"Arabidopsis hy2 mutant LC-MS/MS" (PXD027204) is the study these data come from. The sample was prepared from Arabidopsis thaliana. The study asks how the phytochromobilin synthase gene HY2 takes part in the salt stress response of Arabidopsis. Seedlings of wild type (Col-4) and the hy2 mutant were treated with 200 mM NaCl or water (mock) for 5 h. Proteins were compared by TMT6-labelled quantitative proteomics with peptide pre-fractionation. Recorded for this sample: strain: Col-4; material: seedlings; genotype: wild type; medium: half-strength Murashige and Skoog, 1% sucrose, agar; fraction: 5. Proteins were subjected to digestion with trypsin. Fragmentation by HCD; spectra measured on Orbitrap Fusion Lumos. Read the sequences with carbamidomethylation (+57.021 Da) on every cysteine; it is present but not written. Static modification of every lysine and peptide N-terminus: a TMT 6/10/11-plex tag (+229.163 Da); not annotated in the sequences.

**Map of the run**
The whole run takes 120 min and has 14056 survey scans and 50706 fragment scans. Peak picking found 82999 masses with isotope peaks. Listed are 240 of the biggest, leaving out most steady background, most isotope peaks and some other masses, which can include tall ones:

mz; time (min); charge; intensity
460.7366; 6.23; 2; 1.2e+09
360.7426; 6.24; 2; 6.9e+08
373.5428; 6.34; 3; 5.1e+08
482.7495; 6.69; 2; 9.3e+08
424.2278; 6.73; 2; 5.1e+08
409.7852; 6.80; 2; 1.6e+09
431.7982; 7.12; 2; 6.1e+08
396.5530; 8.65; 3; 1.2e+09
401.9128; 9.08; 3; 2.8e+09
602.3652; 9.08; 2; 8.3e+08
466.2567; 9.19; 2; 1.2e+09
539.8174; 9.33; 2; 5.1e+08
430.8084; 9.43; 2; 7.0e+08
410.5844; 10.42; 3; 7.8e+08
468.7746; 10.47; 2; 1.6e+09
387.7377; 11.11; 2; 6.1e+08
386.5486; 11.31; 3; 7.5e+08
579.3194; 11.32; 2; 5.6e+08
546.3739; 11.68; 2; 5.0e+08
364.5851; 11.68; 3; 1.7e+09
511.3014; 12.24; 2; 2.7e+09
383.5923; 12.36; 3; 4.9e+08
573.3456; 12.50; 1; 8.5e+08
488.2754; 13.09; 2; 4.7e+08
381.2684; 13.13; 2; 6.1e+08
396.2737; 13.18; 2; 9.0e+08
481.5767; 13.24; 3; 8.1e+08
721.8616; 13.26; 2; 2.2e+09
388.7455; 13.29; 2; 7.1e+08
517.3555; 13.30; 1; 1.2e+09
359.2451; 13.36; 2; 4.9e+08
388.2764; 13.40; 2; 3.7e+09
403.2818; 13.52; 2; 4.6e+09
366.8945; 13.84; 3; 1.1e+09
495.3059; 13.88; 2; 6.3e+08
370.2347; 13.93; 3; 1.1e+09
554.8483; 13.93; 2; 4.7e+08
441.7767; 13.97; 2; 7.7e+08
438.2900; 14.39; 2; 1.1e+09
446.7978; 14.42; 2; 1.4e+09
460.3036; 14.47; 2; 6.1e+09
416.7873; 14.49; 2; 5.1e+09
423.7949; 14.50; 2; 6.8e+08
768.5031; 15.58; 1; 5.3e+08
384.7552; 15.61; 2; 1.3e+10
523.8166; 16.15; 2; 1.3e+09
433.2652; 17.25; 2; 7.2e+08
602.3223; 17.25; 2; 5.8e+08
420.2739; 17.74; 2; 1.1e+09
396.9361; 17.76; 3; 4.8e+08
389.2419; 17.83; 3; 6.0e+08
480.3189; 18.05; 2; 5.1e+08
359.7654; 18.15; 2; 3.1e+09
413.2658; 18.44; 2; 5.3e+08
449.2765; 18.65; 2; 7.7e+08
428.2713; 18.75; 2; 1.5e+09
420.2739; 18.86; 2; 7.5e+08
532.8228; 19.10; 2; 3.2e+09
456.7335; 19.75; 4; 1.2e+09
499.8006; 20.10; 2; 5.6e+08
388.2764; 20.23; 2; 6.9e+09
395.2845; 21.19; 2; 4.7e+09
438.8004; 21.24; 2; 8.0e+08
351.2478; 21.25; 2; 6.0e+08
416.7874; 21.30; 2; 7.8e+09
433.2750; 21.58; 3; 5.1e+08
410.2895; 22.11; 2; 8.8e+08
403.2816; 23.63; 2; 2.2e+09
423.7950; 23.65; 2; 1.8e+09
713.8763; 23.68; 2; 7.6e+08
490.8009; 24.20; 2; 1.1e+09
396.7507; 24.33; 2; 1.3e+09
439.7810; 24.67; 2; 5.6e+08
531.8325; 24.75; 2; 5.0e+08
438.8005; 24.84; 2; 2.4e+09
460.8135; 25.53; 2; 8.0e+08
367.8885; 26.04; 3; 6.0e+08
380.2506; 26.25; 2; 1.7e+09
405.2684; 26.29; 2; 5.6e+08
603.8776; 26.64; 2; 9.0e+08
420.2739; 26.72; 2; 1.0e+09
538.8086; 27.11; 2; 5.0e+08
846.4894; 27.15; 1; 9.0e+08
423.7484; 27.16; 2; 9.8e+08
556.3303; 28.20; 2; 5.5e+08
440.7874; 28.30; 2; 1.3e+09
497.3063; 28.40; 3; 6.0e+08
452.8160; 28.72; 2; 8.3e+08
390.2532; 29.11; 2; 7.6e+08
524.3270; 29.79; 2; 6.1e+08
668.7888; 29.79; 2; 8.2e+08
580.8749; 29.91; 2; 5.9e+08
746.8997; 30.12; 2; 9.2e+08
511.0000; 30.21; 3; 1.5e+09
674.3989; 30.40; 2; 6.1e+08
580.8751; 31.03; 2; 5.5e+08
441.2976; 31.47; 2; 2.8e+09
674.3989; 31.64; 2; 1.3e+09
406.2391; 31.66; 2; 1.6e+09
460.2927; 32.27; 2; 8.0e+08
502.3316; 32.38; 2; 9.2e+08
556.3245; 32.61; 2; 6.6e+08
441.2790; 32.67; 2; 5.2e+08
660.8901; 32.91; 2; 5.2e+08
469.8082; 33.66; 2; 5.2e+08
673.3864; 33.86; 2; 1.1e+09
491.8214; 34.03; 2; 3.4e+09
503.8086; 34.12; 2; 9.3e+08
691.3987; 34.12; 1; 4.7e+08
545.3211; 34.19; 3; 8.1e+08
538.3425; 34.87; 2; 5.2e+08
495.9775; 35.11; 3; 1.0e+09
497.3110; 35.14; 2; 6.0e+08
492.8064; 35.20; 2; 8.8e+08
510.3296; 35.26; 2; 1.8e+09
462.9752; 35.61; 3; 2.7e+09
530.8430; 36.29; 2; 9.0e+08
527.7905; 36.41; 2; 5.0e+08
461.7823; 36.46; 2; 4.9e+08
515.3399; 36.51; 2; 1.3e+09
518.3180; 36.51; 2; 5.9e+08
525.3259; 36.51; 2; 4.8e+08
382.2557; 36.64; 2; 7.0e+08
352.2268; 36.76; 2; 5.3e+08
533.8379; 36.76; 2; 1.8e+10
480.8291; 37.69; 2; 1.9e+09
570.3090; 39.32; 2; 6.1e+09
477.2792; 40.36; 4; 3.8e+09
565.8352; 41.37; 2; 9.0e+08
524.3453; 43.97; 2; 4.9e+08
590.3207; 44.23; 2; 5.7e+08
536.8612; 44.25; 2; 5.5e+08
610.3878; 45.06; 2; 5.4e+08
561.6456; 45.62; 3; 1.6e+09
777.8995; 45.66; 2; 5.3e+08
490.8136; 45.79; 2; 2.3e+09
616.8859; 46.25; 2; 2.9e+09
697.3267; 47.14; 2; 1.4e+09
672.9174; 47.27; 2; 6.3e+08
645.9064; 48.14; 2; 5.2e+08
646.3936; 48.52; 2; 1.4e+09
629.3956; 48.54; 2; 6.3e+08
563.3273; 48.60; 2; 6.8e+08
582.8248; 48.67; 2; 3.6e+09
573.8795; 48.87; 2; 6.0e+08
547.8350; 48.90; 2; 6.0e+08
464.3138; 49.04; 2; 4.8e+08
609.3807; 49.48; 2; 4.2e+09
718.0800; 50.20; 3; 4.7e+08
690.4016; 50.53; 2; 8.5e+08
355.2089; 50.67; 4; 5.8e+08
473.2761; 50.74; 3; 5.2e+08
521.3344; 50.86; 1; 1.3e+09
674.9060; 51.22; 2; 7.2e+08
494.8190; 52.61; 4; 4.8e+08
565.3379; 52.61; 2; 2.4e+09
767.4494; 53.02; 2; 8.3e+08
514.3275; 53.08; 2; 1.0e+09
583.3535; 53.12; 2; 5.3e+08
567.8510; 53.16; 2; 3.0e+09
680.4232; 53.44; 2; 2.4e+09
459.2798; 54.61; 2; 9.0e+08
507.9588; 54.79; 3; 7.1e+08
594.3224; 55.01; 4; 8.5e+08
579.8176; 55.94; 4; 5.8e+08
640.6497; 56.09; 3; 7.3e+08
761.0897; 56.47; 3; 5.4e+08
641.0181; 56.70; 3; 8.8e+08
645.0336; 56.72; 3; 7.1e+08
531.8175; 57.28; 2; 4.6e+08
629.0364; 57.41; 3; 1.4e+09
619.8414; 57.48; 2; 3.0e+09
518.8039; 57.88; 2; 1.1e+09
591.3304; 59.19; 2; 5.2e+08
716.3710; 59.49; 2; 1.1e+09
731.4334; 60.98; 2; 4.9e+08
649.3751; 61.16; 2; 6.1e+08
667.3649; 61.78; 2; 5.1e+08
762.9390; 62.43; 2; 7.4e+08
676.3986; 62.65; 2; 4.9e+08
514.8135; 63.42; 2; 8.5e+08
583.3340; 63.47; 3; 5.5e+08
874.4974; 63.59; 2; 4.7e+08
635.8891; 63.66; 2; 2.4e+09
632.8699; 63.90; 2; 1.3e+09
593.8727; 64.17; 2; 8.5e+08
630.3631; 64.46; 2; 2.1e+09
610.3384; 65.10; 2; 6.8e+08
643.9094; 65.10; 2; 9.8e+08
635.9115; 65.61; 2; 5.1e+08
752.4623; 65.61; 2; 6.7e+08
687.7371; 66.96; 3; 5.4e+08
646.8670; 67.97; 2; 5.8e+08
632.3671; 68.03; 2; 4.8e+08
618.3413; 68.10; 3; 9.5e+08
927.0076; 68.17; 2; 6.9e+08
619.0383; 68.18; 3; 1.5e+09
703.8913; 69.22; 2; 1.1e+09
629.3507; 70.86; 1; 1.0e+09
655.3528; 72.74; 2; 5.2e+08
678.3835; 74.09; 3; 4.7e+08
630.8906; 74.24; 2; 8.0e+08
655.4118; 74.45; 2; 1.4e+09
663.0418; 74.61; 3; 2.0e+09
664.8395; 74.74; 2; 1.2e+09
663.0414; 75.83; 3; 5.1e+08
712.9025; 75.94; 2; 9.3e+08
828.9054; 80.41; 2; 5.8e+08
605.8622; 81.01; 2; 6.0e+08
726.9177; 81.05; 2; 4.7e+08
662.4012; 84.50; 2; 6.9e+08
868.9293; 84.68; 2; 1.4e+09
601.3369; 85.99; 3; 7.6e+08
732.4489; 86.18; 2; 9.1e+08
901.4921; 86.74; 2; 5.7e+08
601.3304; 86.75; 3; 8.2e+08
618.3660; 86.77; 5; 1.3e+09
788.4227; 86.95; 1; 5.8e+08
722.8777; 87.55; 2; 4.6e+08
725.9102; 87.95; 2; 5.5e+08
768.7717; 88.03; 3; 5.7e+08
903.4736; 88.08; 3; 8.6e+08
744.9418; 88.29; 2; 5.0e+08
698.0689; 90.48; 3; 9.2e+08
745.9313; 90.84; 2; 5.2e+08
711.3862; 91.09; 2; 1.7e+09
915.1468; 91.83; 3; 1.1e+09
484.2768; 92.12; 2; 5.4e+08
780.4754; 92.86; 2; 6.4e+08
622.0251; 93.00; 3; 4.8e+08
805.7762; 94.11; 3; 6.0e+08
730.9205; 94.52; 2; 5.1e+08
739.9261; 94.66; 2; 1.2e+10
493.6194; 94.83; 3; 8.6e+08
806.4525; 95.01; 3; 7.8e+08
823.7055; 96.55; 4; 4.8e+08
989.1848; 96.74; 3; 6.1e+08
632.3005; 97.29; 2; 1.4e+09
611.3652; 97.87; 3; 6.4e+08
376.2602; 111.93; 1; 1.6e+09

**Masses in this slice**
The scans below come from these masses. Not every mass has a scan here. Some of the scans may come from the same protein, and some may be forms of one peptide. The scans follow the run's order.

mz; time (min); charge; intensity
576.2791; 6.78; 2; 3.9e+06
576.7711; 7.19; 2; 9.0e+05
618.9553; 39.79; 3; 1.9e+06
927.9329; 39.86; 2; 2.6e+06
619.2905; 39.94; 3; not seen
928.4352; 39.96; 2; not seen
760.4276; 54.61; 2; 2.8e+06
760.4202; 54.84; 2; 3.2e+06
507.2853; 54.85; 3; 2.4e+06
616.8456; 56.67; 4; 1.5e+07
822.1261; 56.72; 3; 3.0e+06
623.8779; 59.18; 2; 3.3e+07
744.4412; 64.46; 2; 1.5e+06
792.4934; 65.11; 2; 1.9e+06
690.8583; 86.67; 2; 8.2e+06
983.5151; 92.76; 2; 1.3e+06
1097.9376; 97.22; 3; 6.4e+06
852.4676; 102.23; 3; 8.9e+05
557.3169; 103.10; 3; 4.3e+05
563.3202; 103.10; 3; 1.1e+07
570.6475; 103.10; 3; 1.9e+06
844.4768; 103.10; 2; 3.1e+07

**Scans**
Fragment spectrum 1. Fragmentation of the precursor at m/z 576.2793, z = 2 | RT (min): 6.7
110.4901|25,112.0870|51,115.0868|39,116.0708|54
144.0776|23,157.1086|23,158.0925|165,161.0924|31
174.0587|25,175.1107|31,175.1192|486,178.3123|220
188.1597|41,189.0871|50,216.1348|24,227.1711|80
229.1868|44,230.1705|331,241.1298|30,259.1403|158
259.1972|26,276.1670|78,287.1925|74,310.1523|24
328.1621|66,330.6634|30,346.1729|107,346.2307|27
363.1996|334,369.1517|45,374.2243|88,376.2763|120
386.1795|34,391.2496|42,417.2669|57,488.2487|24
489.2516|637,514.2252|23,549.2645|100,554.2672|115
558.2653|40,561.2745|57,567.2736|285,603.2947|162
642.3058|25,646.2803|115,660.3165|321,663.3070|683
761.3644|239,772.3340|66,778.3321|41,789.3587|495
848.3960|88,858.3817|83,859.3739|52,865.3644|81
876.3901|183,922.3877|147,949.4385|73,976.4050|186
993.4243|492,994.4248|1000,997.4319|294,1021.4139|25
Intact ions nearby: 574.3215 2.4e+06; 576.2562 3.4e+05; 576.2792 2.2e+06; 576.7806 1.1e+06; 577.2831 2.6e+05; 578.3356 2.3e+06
Candidate peptides:
  GSDNGESTR [0.99]
Marked peaks:
- imm(R-17), 112.0870
- y1-18, 157.1086
- y1-17, 158.0925
- internal-ST-28, 161.0924
- y1, 175.1192
- internal-ST, 189.0871
- tag ion, 230.1705
- y2-17, 259.1403
- a1, 259.1972
- y2, 276.1670
- b1, 287.1925
- y3-17, 346.1729
- a2, 346.2307
- y3, 363.1996
- b2, 374.2243
- b3, 489.2516
- y5, 549.2645
- p-18^2+, 567.2736
- b4, 603.2947
- b5-18, 642.3058
- y6-17, 646.2803
- b5, 660.3165
- y6, 663.3070
- a6, 761.3644
- b6-17, 772.3340
- y7, 778.3321
- b6, 789.3587
- a7, 848.3960
- b7-18, 858.3817
- y8, 865.3644
- b7, 876.3901

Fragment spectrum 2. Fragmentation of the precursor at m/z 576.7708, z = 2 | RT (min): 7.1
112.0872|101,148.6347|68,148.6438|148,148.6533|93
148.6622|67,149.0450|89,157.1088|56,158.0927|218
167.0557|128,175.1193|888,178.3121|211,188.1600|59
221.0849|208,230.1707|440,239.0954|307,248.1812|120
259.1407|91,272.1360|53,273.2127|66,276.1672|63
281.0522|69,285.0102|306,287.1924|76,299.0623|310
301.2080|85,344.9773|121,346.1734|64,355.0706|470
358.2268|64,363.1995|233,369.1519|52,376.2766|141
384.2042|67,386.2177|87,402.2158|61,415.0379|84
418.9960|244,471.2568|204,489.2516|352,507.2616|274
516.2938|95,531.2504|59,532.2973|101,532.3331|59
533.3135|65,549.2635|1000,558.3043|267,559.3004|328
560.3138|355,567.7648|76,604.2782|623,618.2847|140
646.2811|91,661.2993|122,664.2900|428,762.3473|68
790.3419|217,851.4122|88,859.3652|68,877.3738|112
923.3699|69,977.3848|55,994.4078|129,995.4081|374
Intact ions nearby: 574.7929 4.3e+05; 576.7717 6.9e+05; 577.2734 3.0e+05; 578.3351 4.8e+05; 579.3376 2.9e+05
Compared with scan 1, the neutral mass is about 0.98 Da heavier. Shared peaks include scan 1's b1, b3, y1, y2, y3 and y5. Shifted by that mass: scan 1's b4 to 604.2782, b5 to 661.2993, b6 to 790.3419, b7 to 877.3738, y6 to 664.2900.
Candidate peptides:
  GSDN(deam)GESTR [0.99]
Marked peaks:
- imm(R-17), 112.0872
- y1-18, 157.1088
- y1-17, 158.0927
- y1, 175.1193
- tag ion, 230.1707
- y2-17, 259.1407
- y2, 276.1672
- b1, 287.1924
- y3-17, 346.1734
- y3, 363.1995
- b3, 489.2516
- y5-18, 531.2504
- y5, 549.2635
- p-18^2+, 567.7648
- b4, 604.2782
- y6-18, 646.2811
- b5, 661.2993
- y6, 664.2900
- a6, 762.3473
- b6, 790.3419
- b7-18, 859.3652
- b7, 877.3738

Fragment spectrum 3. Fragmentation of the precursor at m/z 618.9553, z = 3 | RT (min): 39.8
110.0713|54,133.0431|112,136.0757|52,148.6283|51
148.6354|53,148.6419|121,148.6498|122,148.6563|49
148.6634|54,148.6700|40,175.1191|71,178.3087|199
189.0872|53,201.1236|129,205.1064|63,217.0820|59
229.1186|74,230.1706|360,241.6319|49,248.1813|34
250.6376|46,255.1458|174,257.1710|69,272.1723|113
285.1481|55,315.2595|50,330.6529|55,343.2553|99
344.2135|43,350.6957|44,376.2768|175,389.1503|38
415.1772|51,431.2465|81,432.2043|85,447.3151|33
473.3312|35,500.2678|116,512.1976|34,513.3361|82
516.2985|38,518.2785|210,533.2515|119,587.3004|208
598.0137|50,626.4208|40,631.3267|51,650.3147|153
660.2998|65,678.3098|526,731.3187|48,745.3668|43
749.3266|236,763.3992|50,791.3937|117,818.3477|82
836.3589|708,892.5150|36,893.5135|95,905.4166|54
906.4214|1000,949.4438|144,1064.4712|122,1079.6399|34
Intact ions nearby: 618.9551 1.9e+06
Candidate peptides:
  NSSCLDISESTCPR [0.99]
Marked peaks:
- imm(C(cam)), 133.0431
- y1, 175.1191
- internal-ST, 189.0872
- internal-IS, 201.1236
- internal-SE, 217.0820
- internal-LD, 229.1186
- tag ion, 230.1706
- y2-17, 255.1458
- y2, 272.1723
- b1, 344.2135
- internal-CLD, 389.1503
- y3-17, 415.1772
- b2, 431.2465
- y3, 432.2043
- b3-18, 500.2678
- b3, 518.2785
- y4, 533.2515
- a4, 650.3147
- b4-18, 660.2998
- b4, 678.3098
- y6-18, 731.3187
- y6, 749.3266
- a5, 763.3992
- b5, 791.3937
- y7-18, 818.3477
- y7, 836.3589
- b6, 906.4214
- y8, 949.4438
- y9, 1064.4712

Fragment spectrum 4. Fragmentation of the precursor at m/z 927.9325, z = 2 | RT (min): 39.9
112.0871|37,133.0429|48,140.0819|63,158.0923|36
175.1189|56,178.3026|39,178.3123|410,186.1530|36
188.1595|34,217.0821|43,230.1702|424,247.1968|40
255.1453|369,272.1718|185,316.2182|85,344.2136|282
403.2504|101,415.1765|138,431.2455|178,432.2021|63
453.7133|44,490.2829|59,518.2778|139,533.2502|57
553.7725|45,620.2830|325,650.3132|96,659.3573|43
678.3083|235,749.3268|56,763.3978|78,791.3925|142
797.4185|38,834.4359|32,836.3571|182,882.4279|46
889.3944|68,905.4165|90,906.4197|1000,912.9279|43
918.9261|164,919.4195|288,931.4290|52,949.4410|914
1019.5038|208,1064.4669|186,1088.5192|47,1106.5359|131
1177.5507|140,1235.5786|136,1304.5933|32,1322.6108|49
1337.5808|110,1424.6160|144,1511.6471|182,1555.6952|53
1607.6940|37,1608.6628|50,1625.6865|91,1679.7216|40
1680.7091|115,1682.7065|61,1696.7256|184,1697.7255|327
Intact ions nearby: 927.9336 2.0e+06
Same neutral mass as scan 3, in a different charge state and at about the same time. Shared peaks include that scan's y1, y2, y3, y4, y6, y7, y8 and y9.
Candidate peptides:
  NSSCLDISESTCPR [0.99]
Marked peaks:
- imm(R-17), 112.0871
- imm(C(cam)), 133.0429
- y1-17, 158.0923
- y1, 175.1189
- internal-SE, 217.0821
- tag ion, 230.1702
- y2-17, 255.1453
- y2, 272.1718
- a1, 316.2182
- b1, 344.2136
- a2, 403.2504
- y3-17, 415.1765
- b2, 431.2455
- y3, 432.2021
- a3, 490.2829
- b3, 518.2778
- y4, 533.2502
- y5, 620.2830
- a4, 650.3132
- b4, 678.3083
- y6, 749.3268
- a5, 763.3978
- b5, 791.3925
- y7, 836.3571
- b6-17, 889.3944
- b6, 906.4197
- p-18^2+, 918.9261
- p-17^2+, 919.4195
- y8-18, 931.4290
- y8, 949.4410
- b7, 1019.5038
- y9, 1064.4669
- b8-18, 1088.5192
- b8, 1106.5359
- y10, 1177.5507
- b9, 1235.5786
- b10-18, 1304.5933
- b10, 1322.6108
- y11, 1337.5808
- y12, 1424.6160
- y13, 1511.6471

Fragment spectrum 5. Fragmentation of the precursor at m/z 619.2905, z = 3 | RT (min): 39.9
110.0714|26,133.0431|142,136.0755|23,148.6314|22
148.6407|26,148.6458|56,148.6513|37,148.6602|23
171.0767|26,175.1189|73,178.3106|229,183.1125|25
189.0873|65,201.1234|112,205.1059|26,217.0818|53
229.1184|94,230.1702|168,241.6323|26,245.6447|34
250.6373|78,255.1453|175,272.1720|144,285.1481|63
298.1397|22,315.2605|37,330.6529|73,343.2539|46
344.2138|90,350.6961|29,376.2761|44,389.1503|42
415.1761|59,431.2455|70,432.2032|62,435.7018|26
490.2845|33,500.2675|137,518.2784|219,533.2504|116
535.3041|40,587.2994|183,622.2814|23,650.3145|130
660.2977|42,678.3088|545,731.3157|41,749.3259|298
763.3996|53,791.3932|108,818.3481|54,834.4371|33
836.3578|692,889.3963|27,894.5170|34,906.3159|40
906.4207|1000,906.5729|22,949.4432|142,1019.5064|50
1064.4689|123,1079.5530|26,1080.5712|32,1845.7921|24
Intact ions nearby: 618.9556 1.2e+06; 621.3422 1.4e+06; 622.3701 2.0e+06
Candidate peptides:
  NSSCLDISESTCPR selected as M+1 [0.99]
Marked peaks:
- imm(C(cam)), 133.0431
- internal-ST-18, 171.0767
- y1, 175.1189
- internal-IS-18, 183.1125
- internal-ST, 189.0873
- internal-IS, 201.1234
- internal-SE, 217.0818
- internal-LD, 229.1184
- tag ion, 230.1702
- y2-17, 255.1453
- y2, 272.1720
- b1, 344.2138
- internal-CLD, 389.1503
- y3-17, 415.1761
- b2, 431.2455
- y3, 432.2032
- a3, 490.2845
- b3-18, 500.2675
- b3, 518.2784
- y4, 533.2504
- a4, 650.3145
- b4-18, 660.2977
- b4, 678.3088
- y6-18, 731.3157
- y6, 749.3259
- a5, 763.3996
- b5, 791.3932
- y7-18, 818.3481
- y7, 836.3578
- b6-17, 889.3963
- b6, 906.4207
- y8, 949.4432
- b7, 1019.5064
- y9, 1064.4689

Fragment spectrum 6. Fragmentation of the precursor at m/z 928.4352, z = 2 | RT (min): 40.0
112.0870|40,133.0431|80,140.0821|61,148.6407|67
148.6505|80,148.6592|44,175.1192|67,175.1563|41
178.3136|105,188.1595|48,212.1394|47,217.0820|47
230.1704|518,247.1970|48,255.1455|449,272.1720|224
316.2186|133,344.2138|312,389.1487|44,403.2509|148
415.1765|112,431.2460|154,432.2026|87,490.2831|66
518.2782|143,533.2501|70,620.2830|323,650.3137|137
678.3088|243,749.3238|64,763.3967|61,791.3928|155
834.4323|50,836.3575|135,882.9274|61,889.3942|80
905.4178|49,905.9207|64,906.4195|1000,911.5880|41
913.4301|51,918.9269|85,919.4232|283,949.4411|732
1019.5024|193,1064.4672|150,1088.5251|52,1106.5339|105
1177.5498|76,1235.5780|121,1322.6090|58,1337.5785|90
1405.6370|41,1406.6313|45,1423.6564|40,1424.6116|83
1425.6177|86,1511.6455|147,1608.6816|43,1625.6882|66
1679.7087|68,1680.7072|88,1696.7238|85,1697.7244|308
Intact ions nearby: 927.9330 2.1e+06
Candidate peptides:
  NSSCLDISESTCPR selected as M+1 [0.99]
Marked peaks:
- imm(R-17), 112.0870
- imm(C(cam)), 133.0431
- y1, 175.1192
- internal-SE, 217.0820
- tag ion, 230.1704
- y2-17, 255.1455
- y2, 272.1720
- a1, 316.2186
- b1, 344.2138
- internal-CLD, 389.1487
- a2, 403.2509
- y3-17, 415.1765
- b2, 431.2460
- y3, 432.2026
- a3, 490.2831
- b3, 518.2782
- y4, 533.2501
- y5, 620.2830
- a4, 650.3137
- b4, 678.3088
- y6, 749.3238
- a5, 763.3967
- b5, 791.3928
- y7, 836.3575
- b6-17, 889.3942
- b6, 906.4195
- p-18^2+, 918.9269
- p-17^2+, 919.4232
- y8, 949.4411
- b7, 1019.5024
- y9, 1064.4672
- b8-18, 1088.5251
- b8, 1106.5339
- y10, 1177.5498
- b9, 1235.5780
- b10, 1322.6090
- y11, 1337.5785
- b11-18, 1405.6370
- b11-17, 1406.6313
- b11, 1423.6564
- y12, 1424.6116
- y12 iso1, 1425.6177
- y13, 1511.6455

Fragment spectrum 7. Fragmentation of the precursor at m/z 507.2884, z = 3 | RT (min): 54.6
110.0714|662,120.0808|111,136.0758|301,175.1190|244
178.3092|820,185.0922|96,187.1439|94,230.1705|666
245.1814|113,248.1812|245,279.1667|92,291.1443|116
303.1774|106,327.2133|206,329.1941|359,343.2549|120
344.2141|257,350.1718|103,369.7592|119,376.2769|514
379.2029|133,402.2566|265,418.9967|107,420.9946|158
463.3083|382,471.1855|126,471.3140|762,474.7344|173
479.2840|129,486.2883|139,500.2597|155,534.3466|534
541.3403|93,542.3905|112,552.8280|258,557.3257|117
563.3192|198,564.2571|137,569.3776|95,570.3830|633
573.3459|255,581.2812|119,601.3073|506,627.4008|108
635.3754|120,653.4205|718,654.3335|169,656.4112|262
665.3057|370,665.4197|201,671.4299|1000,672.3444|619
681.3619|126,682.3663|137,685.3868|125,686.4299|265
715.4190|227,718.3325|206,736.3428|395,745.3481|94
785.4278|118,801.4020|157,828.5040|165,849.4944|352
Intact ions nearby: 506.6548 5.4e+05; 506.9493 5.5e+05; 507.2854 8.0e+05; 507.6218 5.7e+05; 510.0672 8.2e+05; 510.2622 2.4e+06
Candidate peptides:
  LGAVTIATNM(ox)AGR [0.99]
Marked peaks:
- y1, 175.1190
- tag ion, 230.1705
- y3, 303.1774
- b1, 343.2549
- b3, 471.3140
- y5-64, 500.2597
- a4, 542.3905
- y5, 564.2571
- b4, 570.3830
- y6-64, 601.3073
- b5-18, 653.4205
- y6, 665.3057
- b5, 671.4299
- y7-64, 672.3444
- y7-18, 718.3325
- y7, 736.3428
- y8-64, 785.4278
Looks chimeric with: GVVTEIIHDPGR, charge 3, m/z 507.96; its peaks: y3 329.1941, y5 581.2812, b5 715.4190, b6 828.5040

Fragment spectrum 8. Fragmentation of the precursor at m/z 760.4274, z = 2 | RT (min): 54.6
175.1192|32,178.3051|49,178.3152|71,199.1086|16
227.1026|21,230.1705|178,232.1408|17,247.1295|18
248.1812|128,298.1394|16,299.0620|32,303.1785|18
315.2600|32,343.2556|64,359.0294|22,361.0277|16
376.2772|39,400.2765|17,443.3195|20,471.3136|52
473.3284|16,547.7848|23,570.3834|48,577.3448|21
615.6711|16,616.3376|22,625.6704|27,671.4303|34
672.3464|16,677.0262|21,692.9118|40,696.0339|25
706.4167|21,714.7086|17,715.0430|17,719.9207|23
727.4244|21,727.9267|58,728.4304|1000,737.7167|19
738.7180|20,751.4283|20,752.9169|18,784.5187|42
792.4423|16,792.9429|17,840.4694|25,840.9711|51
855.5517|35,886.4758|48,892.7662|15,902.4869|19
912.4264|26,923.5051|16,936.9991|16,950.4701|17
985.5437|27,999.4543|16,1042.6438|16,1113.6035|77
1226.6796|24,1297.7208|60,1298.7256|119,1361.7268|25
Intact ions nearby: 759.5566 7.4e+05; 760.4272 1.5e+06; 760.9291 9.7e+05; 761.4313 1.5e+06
Same neutral mass as scan 7, in a different charge state and at about the same time. The peaks in common include scan 7's b1, b3, b4, b5, y1 and y3.
Candidate peptides:
  LGAVTIATNM(ox)AGR [0.90]
Marked peaks:
- y1, 175.1192
- tag ion, 230.1705
- y2, 232.1408
- y3, 303.1785
- a1, 315.2600
- b1, 343.2556
- b2, 400.2765
- a3, 443.3195
- b3, 471.3136
- b4, 570.3834
- b5, 671.4303
- y7-64, 672.3464
- p-64^2+, 728.4304
- p-18^2+, 751.4283
- b6, 784.5187
- b7, 855.5517
- y9-64, 886.4758
- y9, 950.4701
- y10-64, 985.5437
- y12-64, 1113.6035

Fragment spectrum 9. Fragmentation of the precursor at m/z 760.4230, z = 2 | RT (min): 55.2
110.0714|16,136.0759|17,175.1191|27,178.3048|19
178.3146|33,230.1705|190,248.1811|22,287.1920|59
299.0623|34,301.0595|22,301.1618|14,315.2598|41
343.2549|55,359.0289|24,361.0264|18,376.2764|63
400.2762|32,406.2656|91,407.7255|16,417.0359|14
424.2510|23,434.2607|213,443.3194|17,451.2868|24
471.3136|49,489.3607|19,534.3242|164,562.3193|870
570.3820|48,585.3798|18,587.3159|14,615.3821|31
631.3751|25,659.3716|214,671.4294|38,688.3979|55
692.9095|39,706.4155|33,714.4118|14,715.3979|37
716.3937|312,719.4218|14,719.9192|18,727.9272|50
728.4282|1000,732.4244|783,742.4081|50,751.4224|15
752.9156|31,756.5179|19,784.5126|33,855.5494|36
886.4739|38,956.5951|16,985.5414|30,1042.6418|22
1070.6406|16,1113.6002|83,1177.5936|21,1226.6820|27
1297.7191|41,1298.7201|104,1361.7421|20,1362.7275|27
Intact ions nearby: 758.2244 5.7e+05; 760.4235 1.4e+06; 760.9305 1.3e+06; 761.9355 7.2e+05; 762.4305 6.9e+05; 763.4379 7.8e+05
Same precursor as scan 8. Recurring here: that scan's b1, b2, b3, b4, b5, b6, b7 and y1.
Candidate peptides:
  LGAVTIATNM(ox)AGR [0.90]
Marked peaks:
- y1, 175.1191
- tag ion, 230.1705
- a1, 315.2598
- b1, 343.2549
- b2, 400.2762
- a3, 443.3194
- b3, 471.3136
- b4, 570.3820
- b5, 671.4294
- p-64^2+, 728.4282
- p-18^2+, 751.4224
- a6, 756.5179
- b6, 784.5126
- b7, 855.5494
- y9-64, 886.4739
- b8, 956.5951
- y10-64, 985.5414
- a9, 1042.6418
- b9, 1070.6406
- y12-64, 1113.6002
- y12, 1177.5936

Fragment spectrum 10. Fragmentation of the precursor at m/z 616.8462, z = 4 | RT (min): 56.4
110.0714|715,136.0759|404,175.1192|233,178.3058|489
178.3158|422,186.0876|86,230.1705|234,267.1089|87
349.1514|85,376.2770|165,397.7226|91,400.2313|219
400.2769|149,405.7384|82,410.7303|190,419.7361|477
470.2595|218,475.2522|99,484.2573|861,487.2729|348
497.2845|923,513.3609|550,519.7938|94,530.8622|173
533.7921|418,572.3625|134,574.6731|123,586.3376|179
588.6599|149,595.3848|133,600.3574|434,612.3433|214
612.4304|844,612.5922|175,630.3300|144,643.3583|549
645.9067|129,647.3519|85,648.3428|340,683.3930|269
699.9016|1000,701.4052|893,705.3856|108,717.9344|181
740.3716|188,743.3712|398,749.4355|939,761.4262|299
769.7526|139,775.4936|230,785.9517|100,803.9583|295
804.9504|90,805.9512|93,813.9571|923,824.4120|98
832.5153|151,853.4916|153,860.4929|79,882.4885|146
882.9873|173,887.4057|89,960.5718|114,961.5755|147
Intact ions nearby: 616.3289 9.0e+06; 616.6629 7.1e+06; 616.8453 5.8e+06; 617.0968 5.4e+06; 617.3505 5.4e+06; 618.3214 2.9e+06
Candidate peptides:
  EAGITHEVLNAKPENVER [0.99]
Marked peaks:
- imm(H), 110.0714
- y1, 175.1192
- internal-NA, 186.0876
- tag ion, 230.1705
- internal-HE, 267.1089
- b6-18^2+, 410.7303
- b6^2+, 419.7361
- b7-18^2+, 475.2522
- b7^2+, 484.2573
- b3, 487.2729
- b8^2+, 533.7921
- a4, 572.3625
- b12^3+, 574.6731
- y8^2+, 586.3376
- y13^3+, 588.6599
- b4, 600.3574
- p-18^4+, 612.3433
- p-17^4+, 612.5922
- y9^2+, 643.3583
- b10^2+, 647.3519
- b5-18, 683.3930
- y10^2+, 699.9016
- b5, 701.4052
- y6, 743.3712
- y11^2+, 749.4355
- y12-18^2+, 804.9504
- y12^2+, 813.9571
- y13^2+, 882.4885
- y13^2+ iso1, 882.9873
Looks chimeric with: VALVYGQM(ox)NEPPGAR, charge 3, m/z 616.33; its peaks: y4 400.2313, b2 400.2769, y5 497.2845, b3 513.3609, b4 612.4304, y7 740.3716, b5 775.4936, b6 832.5153, y8 887.4057, b7 960.5718

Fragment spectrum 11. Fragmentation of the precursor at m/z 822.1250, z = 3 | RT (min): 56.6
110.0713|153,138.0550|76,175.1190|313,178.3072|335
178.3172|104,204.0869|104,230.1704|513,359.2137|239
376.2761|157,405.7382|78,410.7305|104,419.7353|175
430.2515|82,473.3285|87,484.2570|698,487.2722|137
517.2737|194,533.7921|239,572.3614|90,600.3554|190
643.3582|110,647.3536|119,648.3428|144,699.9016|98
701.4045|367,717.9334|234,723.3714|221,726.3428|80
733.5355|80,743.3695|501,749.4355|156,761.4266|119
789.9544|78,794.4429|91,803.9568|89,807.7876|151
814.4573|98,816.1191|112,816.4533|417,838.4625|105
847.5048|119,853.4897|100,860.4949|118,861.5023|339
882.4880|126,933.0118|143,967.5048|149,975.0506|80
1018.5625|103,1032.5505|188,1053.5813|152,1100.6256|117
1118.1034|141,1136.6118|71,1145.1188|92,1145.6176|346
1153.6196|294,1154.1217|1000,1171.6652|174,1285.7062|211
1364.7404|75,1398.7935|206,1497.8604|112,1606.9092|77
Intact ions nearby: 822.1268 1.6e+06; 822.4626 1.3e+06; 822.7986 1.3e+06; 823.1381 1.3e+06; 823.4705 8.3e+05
The same neutral mass as scan 10, in a different charge state and at about the same time. Recurring here: scan 10's b8^2+, b10^2+, y1, y6, y9^2+, y10^2+, y11^2+ and y13^2+.
Candidate peptides:
  EAGITHEVLNAKPENVER [0.99]
Marked peaks:
- imm(H), 110.0713
- y1, 175.1190
- tag ion, 230.1704
- b1, 359.2137
- b6-18^2+, 410.7305
- b6^2+, 419.7353
- b2, 430.2515
- b7^2+, 484.2570
- b3, 487.2722
- y4, 517.2737
- b8^2+, 533.7921
- a4, 572.3614
- b4, 600.3554
- y9^2+, 643.3582
- b10^2+, 647.3536
- y10^2+, 699.9016
- b5, 701.4045
- y6-17, 726.3428
- y6, 743.3695
- y11^2+, 749.4355
- p-18^3+, 816.1191
- p-17^3+, 816.4533
- b6, 838.4625
- b12^2+, 861.5023
- y13^2+, 882.4880
- y14^2+, 933.0118
- b7, 967.5048
- y17^2+, 1053.5813
- y7, 1100.6256
- b17^2+, 1145.6176
- y8, 1171.6652
- y9, 1285.7062
- b11, 1364.7404
- y10, 1398.7935
- y11, 1497.8604
Looks chimeric with: DTTTIVGDGSTEEVVKK, charge 3, m/z 822.80; its peaks: y1 376.2761, b4 648.3428, y2 733.5355, b5 761.4266, b6 860.4949, y11 1606.9092

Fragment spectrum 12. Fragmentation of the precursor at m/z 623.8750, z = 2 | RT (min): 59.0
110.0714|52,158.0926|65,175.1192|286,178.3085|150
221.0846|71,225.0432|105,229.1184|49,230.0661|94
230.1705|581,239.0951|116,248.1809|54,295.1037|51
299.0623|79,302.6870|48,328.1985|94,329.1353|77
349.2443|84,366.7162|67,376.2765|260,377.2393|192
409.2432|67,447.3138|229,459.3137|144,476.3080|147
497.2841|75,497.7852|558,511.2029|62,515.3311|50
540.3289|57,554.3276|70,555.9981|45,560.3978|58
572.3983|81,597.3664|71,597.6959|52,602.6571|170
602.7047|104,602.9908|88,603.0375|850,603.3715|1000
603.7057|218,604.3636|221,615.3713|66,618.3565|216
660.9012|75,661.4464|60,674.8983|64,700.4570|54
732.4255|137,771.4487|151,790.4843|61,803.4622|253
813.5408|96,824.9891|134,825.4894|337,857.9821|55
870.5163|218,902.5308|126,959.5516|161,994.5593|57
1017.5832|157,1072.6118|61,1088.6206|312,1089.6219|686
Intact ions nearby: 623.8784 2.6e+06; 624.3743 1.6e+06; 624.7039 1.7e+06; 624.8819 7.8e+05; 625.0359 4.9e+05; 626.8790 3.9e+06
Candidate peptides:
  FVQQAVGLR [0.90]
Marked peaks:
- y1-17, 158.0926
- y1, 175.1192
- tag ion, 230.1705
- y3-17, 328.1985
- a1, 349.2443
- b1, 377.2393
- b2, 476.3080
- y5, 515.3311
- b3, 604.3636
- b4, 732.4255
- y7, 771.4487
- b5, 803.4622
- y8, 870.5163
- b6, 902.5308
- b7, 959.5516

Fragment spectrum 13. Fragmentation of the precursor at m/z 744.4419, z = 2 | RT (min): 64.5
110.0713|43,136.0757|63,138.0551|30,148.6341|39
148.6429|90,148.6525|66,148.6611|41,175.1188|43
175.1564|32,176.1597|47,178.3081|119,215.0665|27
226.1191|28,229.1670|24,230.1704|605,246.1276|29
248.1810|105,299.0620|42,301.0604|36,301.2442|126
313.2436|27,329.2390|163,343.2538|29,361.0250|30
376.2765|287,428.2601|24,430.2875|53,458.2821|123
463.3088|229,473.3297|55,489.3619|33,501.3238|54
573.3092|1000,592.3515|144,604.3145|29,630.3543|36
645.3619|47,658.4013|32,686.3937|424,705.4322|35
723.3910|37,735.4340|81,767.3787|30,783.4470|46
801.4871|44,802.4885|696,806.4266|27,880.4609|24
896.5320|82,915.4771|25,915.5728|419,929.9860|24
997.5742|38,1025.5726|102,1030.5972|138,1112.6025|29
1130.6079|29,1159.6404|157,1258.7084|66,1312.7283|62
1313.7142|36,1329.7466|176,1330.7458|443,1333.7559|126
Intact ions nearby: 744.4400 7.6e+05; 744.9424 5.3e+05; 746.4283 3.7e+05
Candidate peptides:
  VEDLPIESK [0.99]
Marked peaks:
- tag ion, 230.1704
- a1, 301.2442
- b1, 329.2390
- y1, 376.2765
- a2, 430.2875
- b2, 458.2821
- y2, 463.3088
- b3, 573.3092
- y3, 592.3515
- a4, 658.4013
- b4, 686.3937
- y4, 705.4322
- p-18^2+, 735.4340
- b5, 783.4470
- y5, 802.4885
- b6, 896.5320
- y6, 915.5728
- a7, 997.5742
- b7, 1025.5726
- y7, 1030.5972
- b8, 1112.6025
- y8, 1159.6404

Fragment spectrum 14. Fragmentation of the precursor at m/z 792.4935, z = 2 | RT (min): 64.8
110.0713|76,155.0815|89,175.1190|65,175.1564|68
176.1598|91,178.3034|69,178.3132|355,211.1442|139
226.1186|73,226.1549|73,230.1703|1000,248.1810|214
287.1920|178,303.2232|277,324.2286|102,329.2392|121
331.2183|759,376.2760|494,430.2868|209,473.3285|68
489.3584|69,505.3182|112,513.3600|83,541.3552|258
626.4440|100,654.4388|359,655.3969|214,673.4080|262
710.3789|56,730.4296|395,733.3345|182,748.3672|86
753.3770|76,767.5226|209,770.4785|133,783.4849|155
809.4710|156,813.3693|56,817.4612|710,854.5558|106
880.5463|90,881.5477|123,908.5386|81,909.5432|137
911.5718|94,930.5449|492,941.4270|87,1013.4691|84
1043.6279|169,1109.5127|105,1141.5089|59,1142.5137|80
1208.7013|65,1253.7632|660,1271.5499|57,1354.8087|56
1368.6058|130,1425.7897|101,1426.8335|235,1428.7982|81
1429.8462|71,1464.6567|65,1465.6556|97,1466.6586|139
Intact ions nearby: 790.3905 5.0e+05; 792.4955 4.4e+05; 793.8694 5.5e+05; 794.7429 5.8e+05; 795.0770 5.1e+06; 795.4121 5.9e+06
Candidate peptides:
  TPLIISGPAEK [0.99]
Marked peaks:
- internal-GP, 155.0815
- internal-PL, 211.1442
- internal-GPA, 226.1186
- tag ion, 230.1703
- a1, 303.2232
- internal-PLI, 324.2286
- b1, 331.2183
- y1, 376.2760
- y2, 505.3182
- a3, 513.3600
- b3, 541.3552
- a4, 626.4440
- b4, 654.4388
- y4-18, 655.3969
- y4, 673.4080
- y5, 730.4296
- b5, 767.5226
- p-18^2+, 783.4849
- y6, 817.4612
- b6, 854.5558
- b7, 911.5718
- y7, 930.5449
- y8, 1043.6279
- b10, 1208.7013
- y10, 1253.7632

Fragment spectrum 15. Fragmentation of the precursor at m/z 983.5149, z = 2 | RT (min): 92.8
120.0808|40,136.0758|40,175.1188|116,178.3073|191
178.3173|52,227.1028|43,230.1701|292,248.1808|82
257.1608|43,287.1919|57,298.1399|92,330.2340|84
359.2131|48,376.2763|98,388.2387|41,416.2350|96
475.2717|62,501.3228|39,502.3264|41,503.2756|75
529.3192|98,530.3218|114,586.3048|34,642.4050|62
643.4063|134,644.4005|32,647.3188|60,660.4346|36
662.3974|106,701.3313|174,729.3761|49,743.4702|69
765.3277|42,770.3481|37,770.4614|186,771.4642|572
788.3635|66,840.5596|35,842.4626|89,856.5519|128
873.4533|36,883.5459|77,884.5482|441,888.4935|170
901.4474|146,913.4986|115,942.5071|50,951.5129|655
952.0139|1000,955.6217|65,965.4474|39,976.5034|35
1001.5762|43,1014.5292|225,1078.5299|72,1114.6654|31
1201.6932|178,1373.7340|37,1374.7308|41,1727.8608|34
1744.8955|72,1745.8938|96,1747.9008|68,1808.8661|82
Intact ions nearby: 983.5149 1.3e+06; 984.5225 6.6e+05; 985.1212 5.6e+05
Candidate peptides:
  GESM(ox)DSLLPEAFAVVR [0.99]
Marked peaks:
- imm(F), 120.0808
- y1, 175.1188
- tag ion, 230.1701
- y2-17, 257.1608
- b1, 287.1919
- a2, 388.2387
- b2, 416.2350
- a3, 475.2717
- b4-64, 586.3048
- y6, 662.3974
- b5-64, 701.3313
- b5, 765.3277
- b6-64, 788.3635
- y8, 888.4935
- b7-64, 901.4474
- p-64^2+, 951.5129
- p-64^2+ iso1, 952.0139
- b7, 965.4474
- y9, 1001.5762
- b8-64, 1014.5292
- b8, 1078.5299
- y10, 1114.6654
- y11, 1201.6932

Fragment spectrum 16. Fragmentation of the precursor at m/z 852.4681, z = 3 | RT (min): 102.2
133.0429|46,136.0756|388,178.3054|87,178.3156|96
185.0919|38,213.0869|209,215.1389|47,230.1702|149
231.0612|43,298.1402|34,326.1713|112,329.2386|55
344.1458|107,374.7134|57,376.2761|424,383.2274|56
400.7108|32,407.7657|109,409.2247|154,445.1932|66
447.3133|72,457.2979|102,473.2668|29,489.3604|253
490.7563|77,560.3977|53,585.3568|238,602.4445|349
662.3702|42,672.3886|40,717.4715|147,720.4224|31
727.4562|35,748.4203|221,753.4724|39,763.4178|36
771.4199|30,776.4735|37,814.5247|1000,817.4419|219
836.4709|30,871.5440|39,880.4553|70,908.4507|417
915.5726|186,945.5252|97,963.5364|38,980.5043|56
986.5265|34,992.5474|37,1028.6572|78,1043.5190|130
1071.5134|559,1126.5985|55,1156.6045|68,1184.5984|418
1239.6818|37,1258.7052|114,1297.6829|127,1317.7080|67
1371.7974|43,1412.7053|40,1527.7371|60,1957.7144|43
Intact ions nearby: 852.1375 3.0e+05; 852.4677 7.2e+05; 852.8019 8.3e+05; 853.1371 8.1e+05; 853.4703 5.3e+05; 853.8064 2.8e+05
Candidate peptides:
  VQQYCYLLN(deam)DLTPDLLK [0.99]
Marked peaks:
- imm(C(cam)), 133.0429
- imm(Y), 136.0756
- internal-PD-28, 185.0919
- internal-PD, 213.0869
- internal-LT, 215.1389
- tag ion, 230.1702
- internal-N(deam)D, 231.0612
- internal-PDL, 326.1713
- b1, 329.2386
- internal-LN(deam)D, 344.1458
- y1, 376.2761
- y5^2+, 407.7657
- internal-N(deam)DLT, 445.1932
- b2, 457.2979
- y2, 489.3604
- b3, 585.3568
- y3, 602.4445
- y4, 717.4715
- a4, 720.4224
- b4, 748.4203
- y5, 814.5247
- a5, 880.4553
- b5, 908.4507
- y6, 915.5726
- y7, 1028.6572
- a6, 1043.5190
- b6, 1071.5134
- a7, 1156.6045
- b7, 1184.5984
- y9, 1258.7052
- b8, 1297.6829
- y10, 1371.7974
- b9, 1412.7053
- b10, 1527.7371

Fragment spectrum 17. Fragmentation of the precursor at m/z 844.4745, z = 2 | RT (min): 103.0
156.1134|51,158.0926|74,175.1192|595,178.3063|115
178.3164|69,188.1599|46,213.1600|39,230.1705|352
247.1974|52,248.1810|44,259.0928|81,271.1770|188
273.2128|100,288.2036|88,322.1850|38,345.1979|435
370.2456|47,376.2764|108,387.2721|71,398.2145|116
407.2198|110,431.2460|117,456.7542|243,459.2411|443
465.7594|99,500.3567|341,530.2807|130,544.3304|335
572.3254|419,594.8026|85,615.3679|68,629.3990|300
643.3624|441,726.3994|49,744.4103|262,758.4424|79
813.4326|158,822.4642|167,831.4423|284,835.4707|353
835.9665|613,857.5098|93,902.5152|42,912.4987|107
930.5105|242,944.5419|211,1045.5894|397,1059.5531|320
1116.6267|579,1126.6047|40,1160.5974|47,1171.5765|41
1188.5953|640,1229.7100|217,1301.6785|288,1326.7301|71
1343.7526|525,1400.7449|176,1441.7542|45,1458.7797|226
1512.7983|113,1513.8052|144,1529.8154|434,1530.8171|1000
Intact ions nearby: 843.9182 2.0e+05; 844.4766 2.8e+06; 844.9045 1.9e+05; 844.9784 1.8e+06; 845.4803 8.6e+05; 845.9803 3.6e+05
Candidate peptides:
  DNLATSVEELVLR [0.99]
Marked peaks:
- y1-17, 158.0926
- y1, 175.1192
- internal-LV, 213.1600
- tag ion, 230.1705
- internal-EE, 259.0928
- y2-17, 271.1770
- y2, 288.2036
- b1, 345.1979
- y3-17, 370.2456
- y3, 387.2721
- a2, 431.2460
- b2, 459.2411
- y4, 500.3567
- a3, 544.3304
- b3, 572.3254
- a4, 615.3679
- y5, 629.3990
- b4, 643.3624
- b5-18, 726.3994
- b5, 744.4103
- y6, 758.4424
- b6-18, 813.4326
- b6, 831.4423
- p-18^2+, 835.4707
- p-17^2+, 835.9665
- y7, 857.5098
- a7, 902.5152
- b7-18, 912.4987
- b7, 930.5105
- y8, 944.5419
- y9, 1045.5894
- b8, 1059.5531
- y10, 1116.6267
- a9, 1160.5974
- b9-17, 1171.5765
- b9, 1188.5953
- y11, 1229.7100
- b10, 1301.6785
- y12-17, 1326.7301
- y12, 1343.7526
- b11, 1400.7449

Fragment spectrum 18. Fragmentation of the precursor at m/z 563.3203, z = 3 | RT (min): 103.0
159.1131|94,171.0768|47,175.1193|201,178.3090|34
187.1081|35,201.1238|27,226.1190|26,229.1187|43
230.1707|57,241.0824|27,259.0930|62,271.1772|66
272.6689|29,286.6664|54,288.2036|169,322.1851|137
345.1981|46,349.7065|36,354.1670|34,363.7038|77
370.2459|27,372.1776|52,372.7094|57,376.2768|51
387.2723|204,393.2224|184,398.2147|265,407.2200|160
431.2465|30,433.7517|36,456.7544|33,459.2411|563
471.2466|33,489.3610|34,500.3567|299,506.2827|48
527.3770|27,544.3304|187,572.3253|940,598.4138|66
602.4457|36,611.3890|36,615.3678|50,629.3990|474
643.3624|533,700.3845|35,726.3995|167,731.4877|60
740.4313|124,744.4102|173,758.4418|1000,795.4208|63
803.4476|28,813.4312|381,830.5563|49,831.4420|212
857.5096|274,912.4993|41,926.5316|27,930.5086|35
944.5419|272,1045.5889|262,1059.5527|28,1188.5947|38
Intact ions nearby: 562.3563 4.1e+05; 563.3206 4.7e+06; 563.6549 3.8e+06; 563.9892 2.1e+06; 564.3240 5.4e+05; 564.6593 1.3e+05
The same neutral mass as scan 17, in a different charge state and at about the same time. The peaks in common include scan 17's y2, y3, y4, y5, y6, y7, y8 and y9.
Candidate peptides:
  DNLATSVEELVLR [0.99]
Marked peaks:
- internal-SV-28, 159.1131
- y1, 175.1193
- internal-SV, 187.1081
- internal-VE-28, 201.1238
- internal-VE, 229.1187
- tag ion, 230.1707
- internal-EE-18, 241.0824
- internal-EE, 259.0930
- y2-17, 271.1772
- y2, 288.2036
- b1, 345.1981
- internal-EEL-18, 354.1670
- y3-17, 370.2459
- internal-EEL, 372.1776
- y3, 387.2723
- a2, 431.2465
- b2, 459.2411
- internal-VEEL, 471.2466
- y4, 500.3567
- a3, 544.3304
- b3, 572.3253
- y5-18, 611.3890
- a4, 615.3678
- y5, 629.3990
- b4, 643.3624
- b5-18, 726.3995
- y6-18, 740.4313
- b5, 744.4102
- y6, 758.4418
- a6, 803.4476
- b6-18, 813.4312
- b6, 831.4420
- y7, 857.5096
- b7-18, 912.4993
- y8-18, 926.5316
- b7, 930.5086
- y8, 944.5419
- y9, 1045.5889
- b8, 1059.5527
- b9, 1188.5947

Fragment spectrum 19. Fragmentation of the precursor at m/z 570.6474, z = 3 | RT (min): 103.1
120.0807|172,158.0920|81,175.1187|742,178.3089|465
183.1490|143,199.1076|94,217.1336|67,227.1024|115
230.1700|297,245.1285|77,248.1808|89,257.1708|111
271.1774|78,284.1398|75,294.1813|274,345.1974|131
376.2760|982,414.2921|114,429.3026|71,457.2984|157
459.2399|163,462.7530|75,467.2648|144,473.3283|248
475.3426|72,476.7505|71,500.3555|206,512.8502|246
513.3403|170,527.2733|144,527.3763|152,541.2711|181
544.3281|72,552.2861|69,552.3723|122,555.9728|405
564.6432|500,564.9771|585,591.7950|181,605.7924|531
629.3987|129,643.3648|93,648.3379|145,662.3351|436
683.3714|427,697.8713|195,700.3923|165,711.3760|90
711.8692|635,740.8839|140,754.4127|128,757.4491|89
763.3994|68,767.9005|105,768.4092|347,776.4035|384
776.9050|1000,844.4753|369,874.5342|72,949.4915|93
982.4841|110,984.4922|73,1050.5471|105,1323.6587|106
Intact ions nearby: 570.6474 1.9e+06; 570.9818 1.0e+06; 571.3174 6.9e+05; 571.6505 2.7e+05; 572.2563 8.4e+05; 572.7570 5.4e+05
Against scan 18, the neutral mass is about 21.98 Da heavier. Recurring here: that scan's b1, b2, b4, y1, y4 and y5.
Candidate peptides:
  DNLATSVEELVLR and a sodium ion in place of a proton (+21.982 Da), position not fixed by the fragments [0.90]
Marked peaks:
- y1-17, 158.0920
- y1, 175.1187
- tag ion, 230.1700
- y2-17, 271.1774
- b1, 345.1974
- b2, 459.2399
- y4, 500.3555
- a3, 544.3281
- p-18^3+, 564.6432
- p-18^3+ iso1, 564.9771
- y5, 629.3987
- b4, 643.3648
- y12^2+, 683.3714
- y6-17, 763.3994
- y8-17, 949.4915
- y9-17, 1050.5471
- b10, 1323.6587

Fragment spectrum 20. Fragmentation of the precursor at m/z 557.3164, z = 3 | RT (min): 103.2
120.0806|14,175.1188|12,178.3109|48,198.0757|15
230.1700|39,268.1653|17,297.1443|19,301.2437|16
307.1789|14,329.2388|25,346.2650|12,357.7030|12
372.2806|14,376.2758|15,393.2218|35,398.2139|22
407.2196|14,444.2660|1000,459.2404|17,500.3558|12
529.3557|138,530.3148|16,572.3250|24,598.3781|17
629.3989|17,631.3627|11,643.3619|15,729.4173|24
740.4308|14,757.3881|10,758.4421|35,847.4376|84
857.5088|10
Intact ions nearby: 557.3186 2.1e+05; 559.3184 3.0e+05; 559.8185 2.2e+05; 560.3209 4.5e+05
Candidate peptides:
  DNLATS(-h2o)VEELVLR [0.20]
  DNLAT(-h2o)SVEELVLR [0.20]
These differ only in where the modification sits.
Marked peaks (best match):
- y1, 175.1188
- tag ion, 230.1700
- b2, 459.2404
- y4, 500.3558
- b3, 572.3250
- y5, 629.3989
- b4, 643.3619
- y6-18, 740.4308
- y6, 758.4421
- y7, 857.5088

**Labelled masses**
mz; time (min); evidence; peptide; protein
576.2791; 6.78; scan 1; GSDNGESTR; SECA1
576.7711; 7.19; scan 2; GSDN(deam)GESTR; SECA1
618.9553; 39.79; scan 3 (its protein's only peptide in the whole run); NSSCLDISESTCPR; At1g66100 (rests on one peptide)
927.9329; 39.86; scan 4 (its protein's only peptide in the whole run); NSSCLDISESTCPR; At1g66100 (rests on one peptide)
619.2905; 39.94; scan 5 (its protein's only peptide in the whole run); NSSCLDISESTCPR selected as M+1; At1g66100 (rests on one peptide)
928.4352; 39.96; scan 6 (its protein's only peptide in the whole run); NSSCLDISESTCPR selected as M+1; At1g66100 (rests on one peptide)
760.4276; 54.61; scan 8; LGAVTIATNM(ox)AGR; SECA1
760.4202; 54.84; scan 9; LGAVTIATNM(ox)AGR; SECA1
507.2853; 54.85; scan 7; LGAVTIATNM(ox)AGR; SECA1
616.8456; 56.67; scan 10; EAGITHEVLNAKPENVER; SECA1
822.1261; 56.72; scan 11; EAGITHEVLNAKPENVER; SECA1
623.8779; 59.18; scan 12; FVQQAVGLR; SECA1
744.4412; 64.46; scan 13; VEDLPIESK; SECA1
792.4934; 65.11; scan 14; TPLIISGPAEK; SECA1
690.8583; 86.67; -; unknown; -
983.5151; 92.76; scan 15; GESM(ox)DSLLPEAFAVVR; SECA1
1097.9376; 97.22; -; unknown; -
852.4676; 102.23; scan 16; VQQYCYLLN(deam)DLTPDLLK; SECA1
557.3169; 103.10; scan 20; DNLATS(-h2o)VEELVLR (only a guess); SECA1, if the peptide is right
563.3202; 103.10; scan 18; DNLATSVEELVLR; SECA1
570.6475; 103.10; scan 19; DNLATSVEELVLR and a sodium ion in place of a proton (+21.982 Da), position not fixed by the fragments; SECA1
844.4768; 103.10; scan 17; DNLATSVEELVLR; SECA1

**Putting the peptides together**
- Scans 1, 2, 7, 8, 9, 10, 11, 12, 13, 14, 15, 16, 17, 18 and 19: 9 peptides of Protein translocase subunit SECA1, chloroplastic (SECA1, Q9SYI0). These scans cover residues 84-92, 131-146, 263-275, 295-305, 526-543, 554-566, 759-767, 856-872 and 933-941 of its 1022 residues. Scan 20 may belong here too.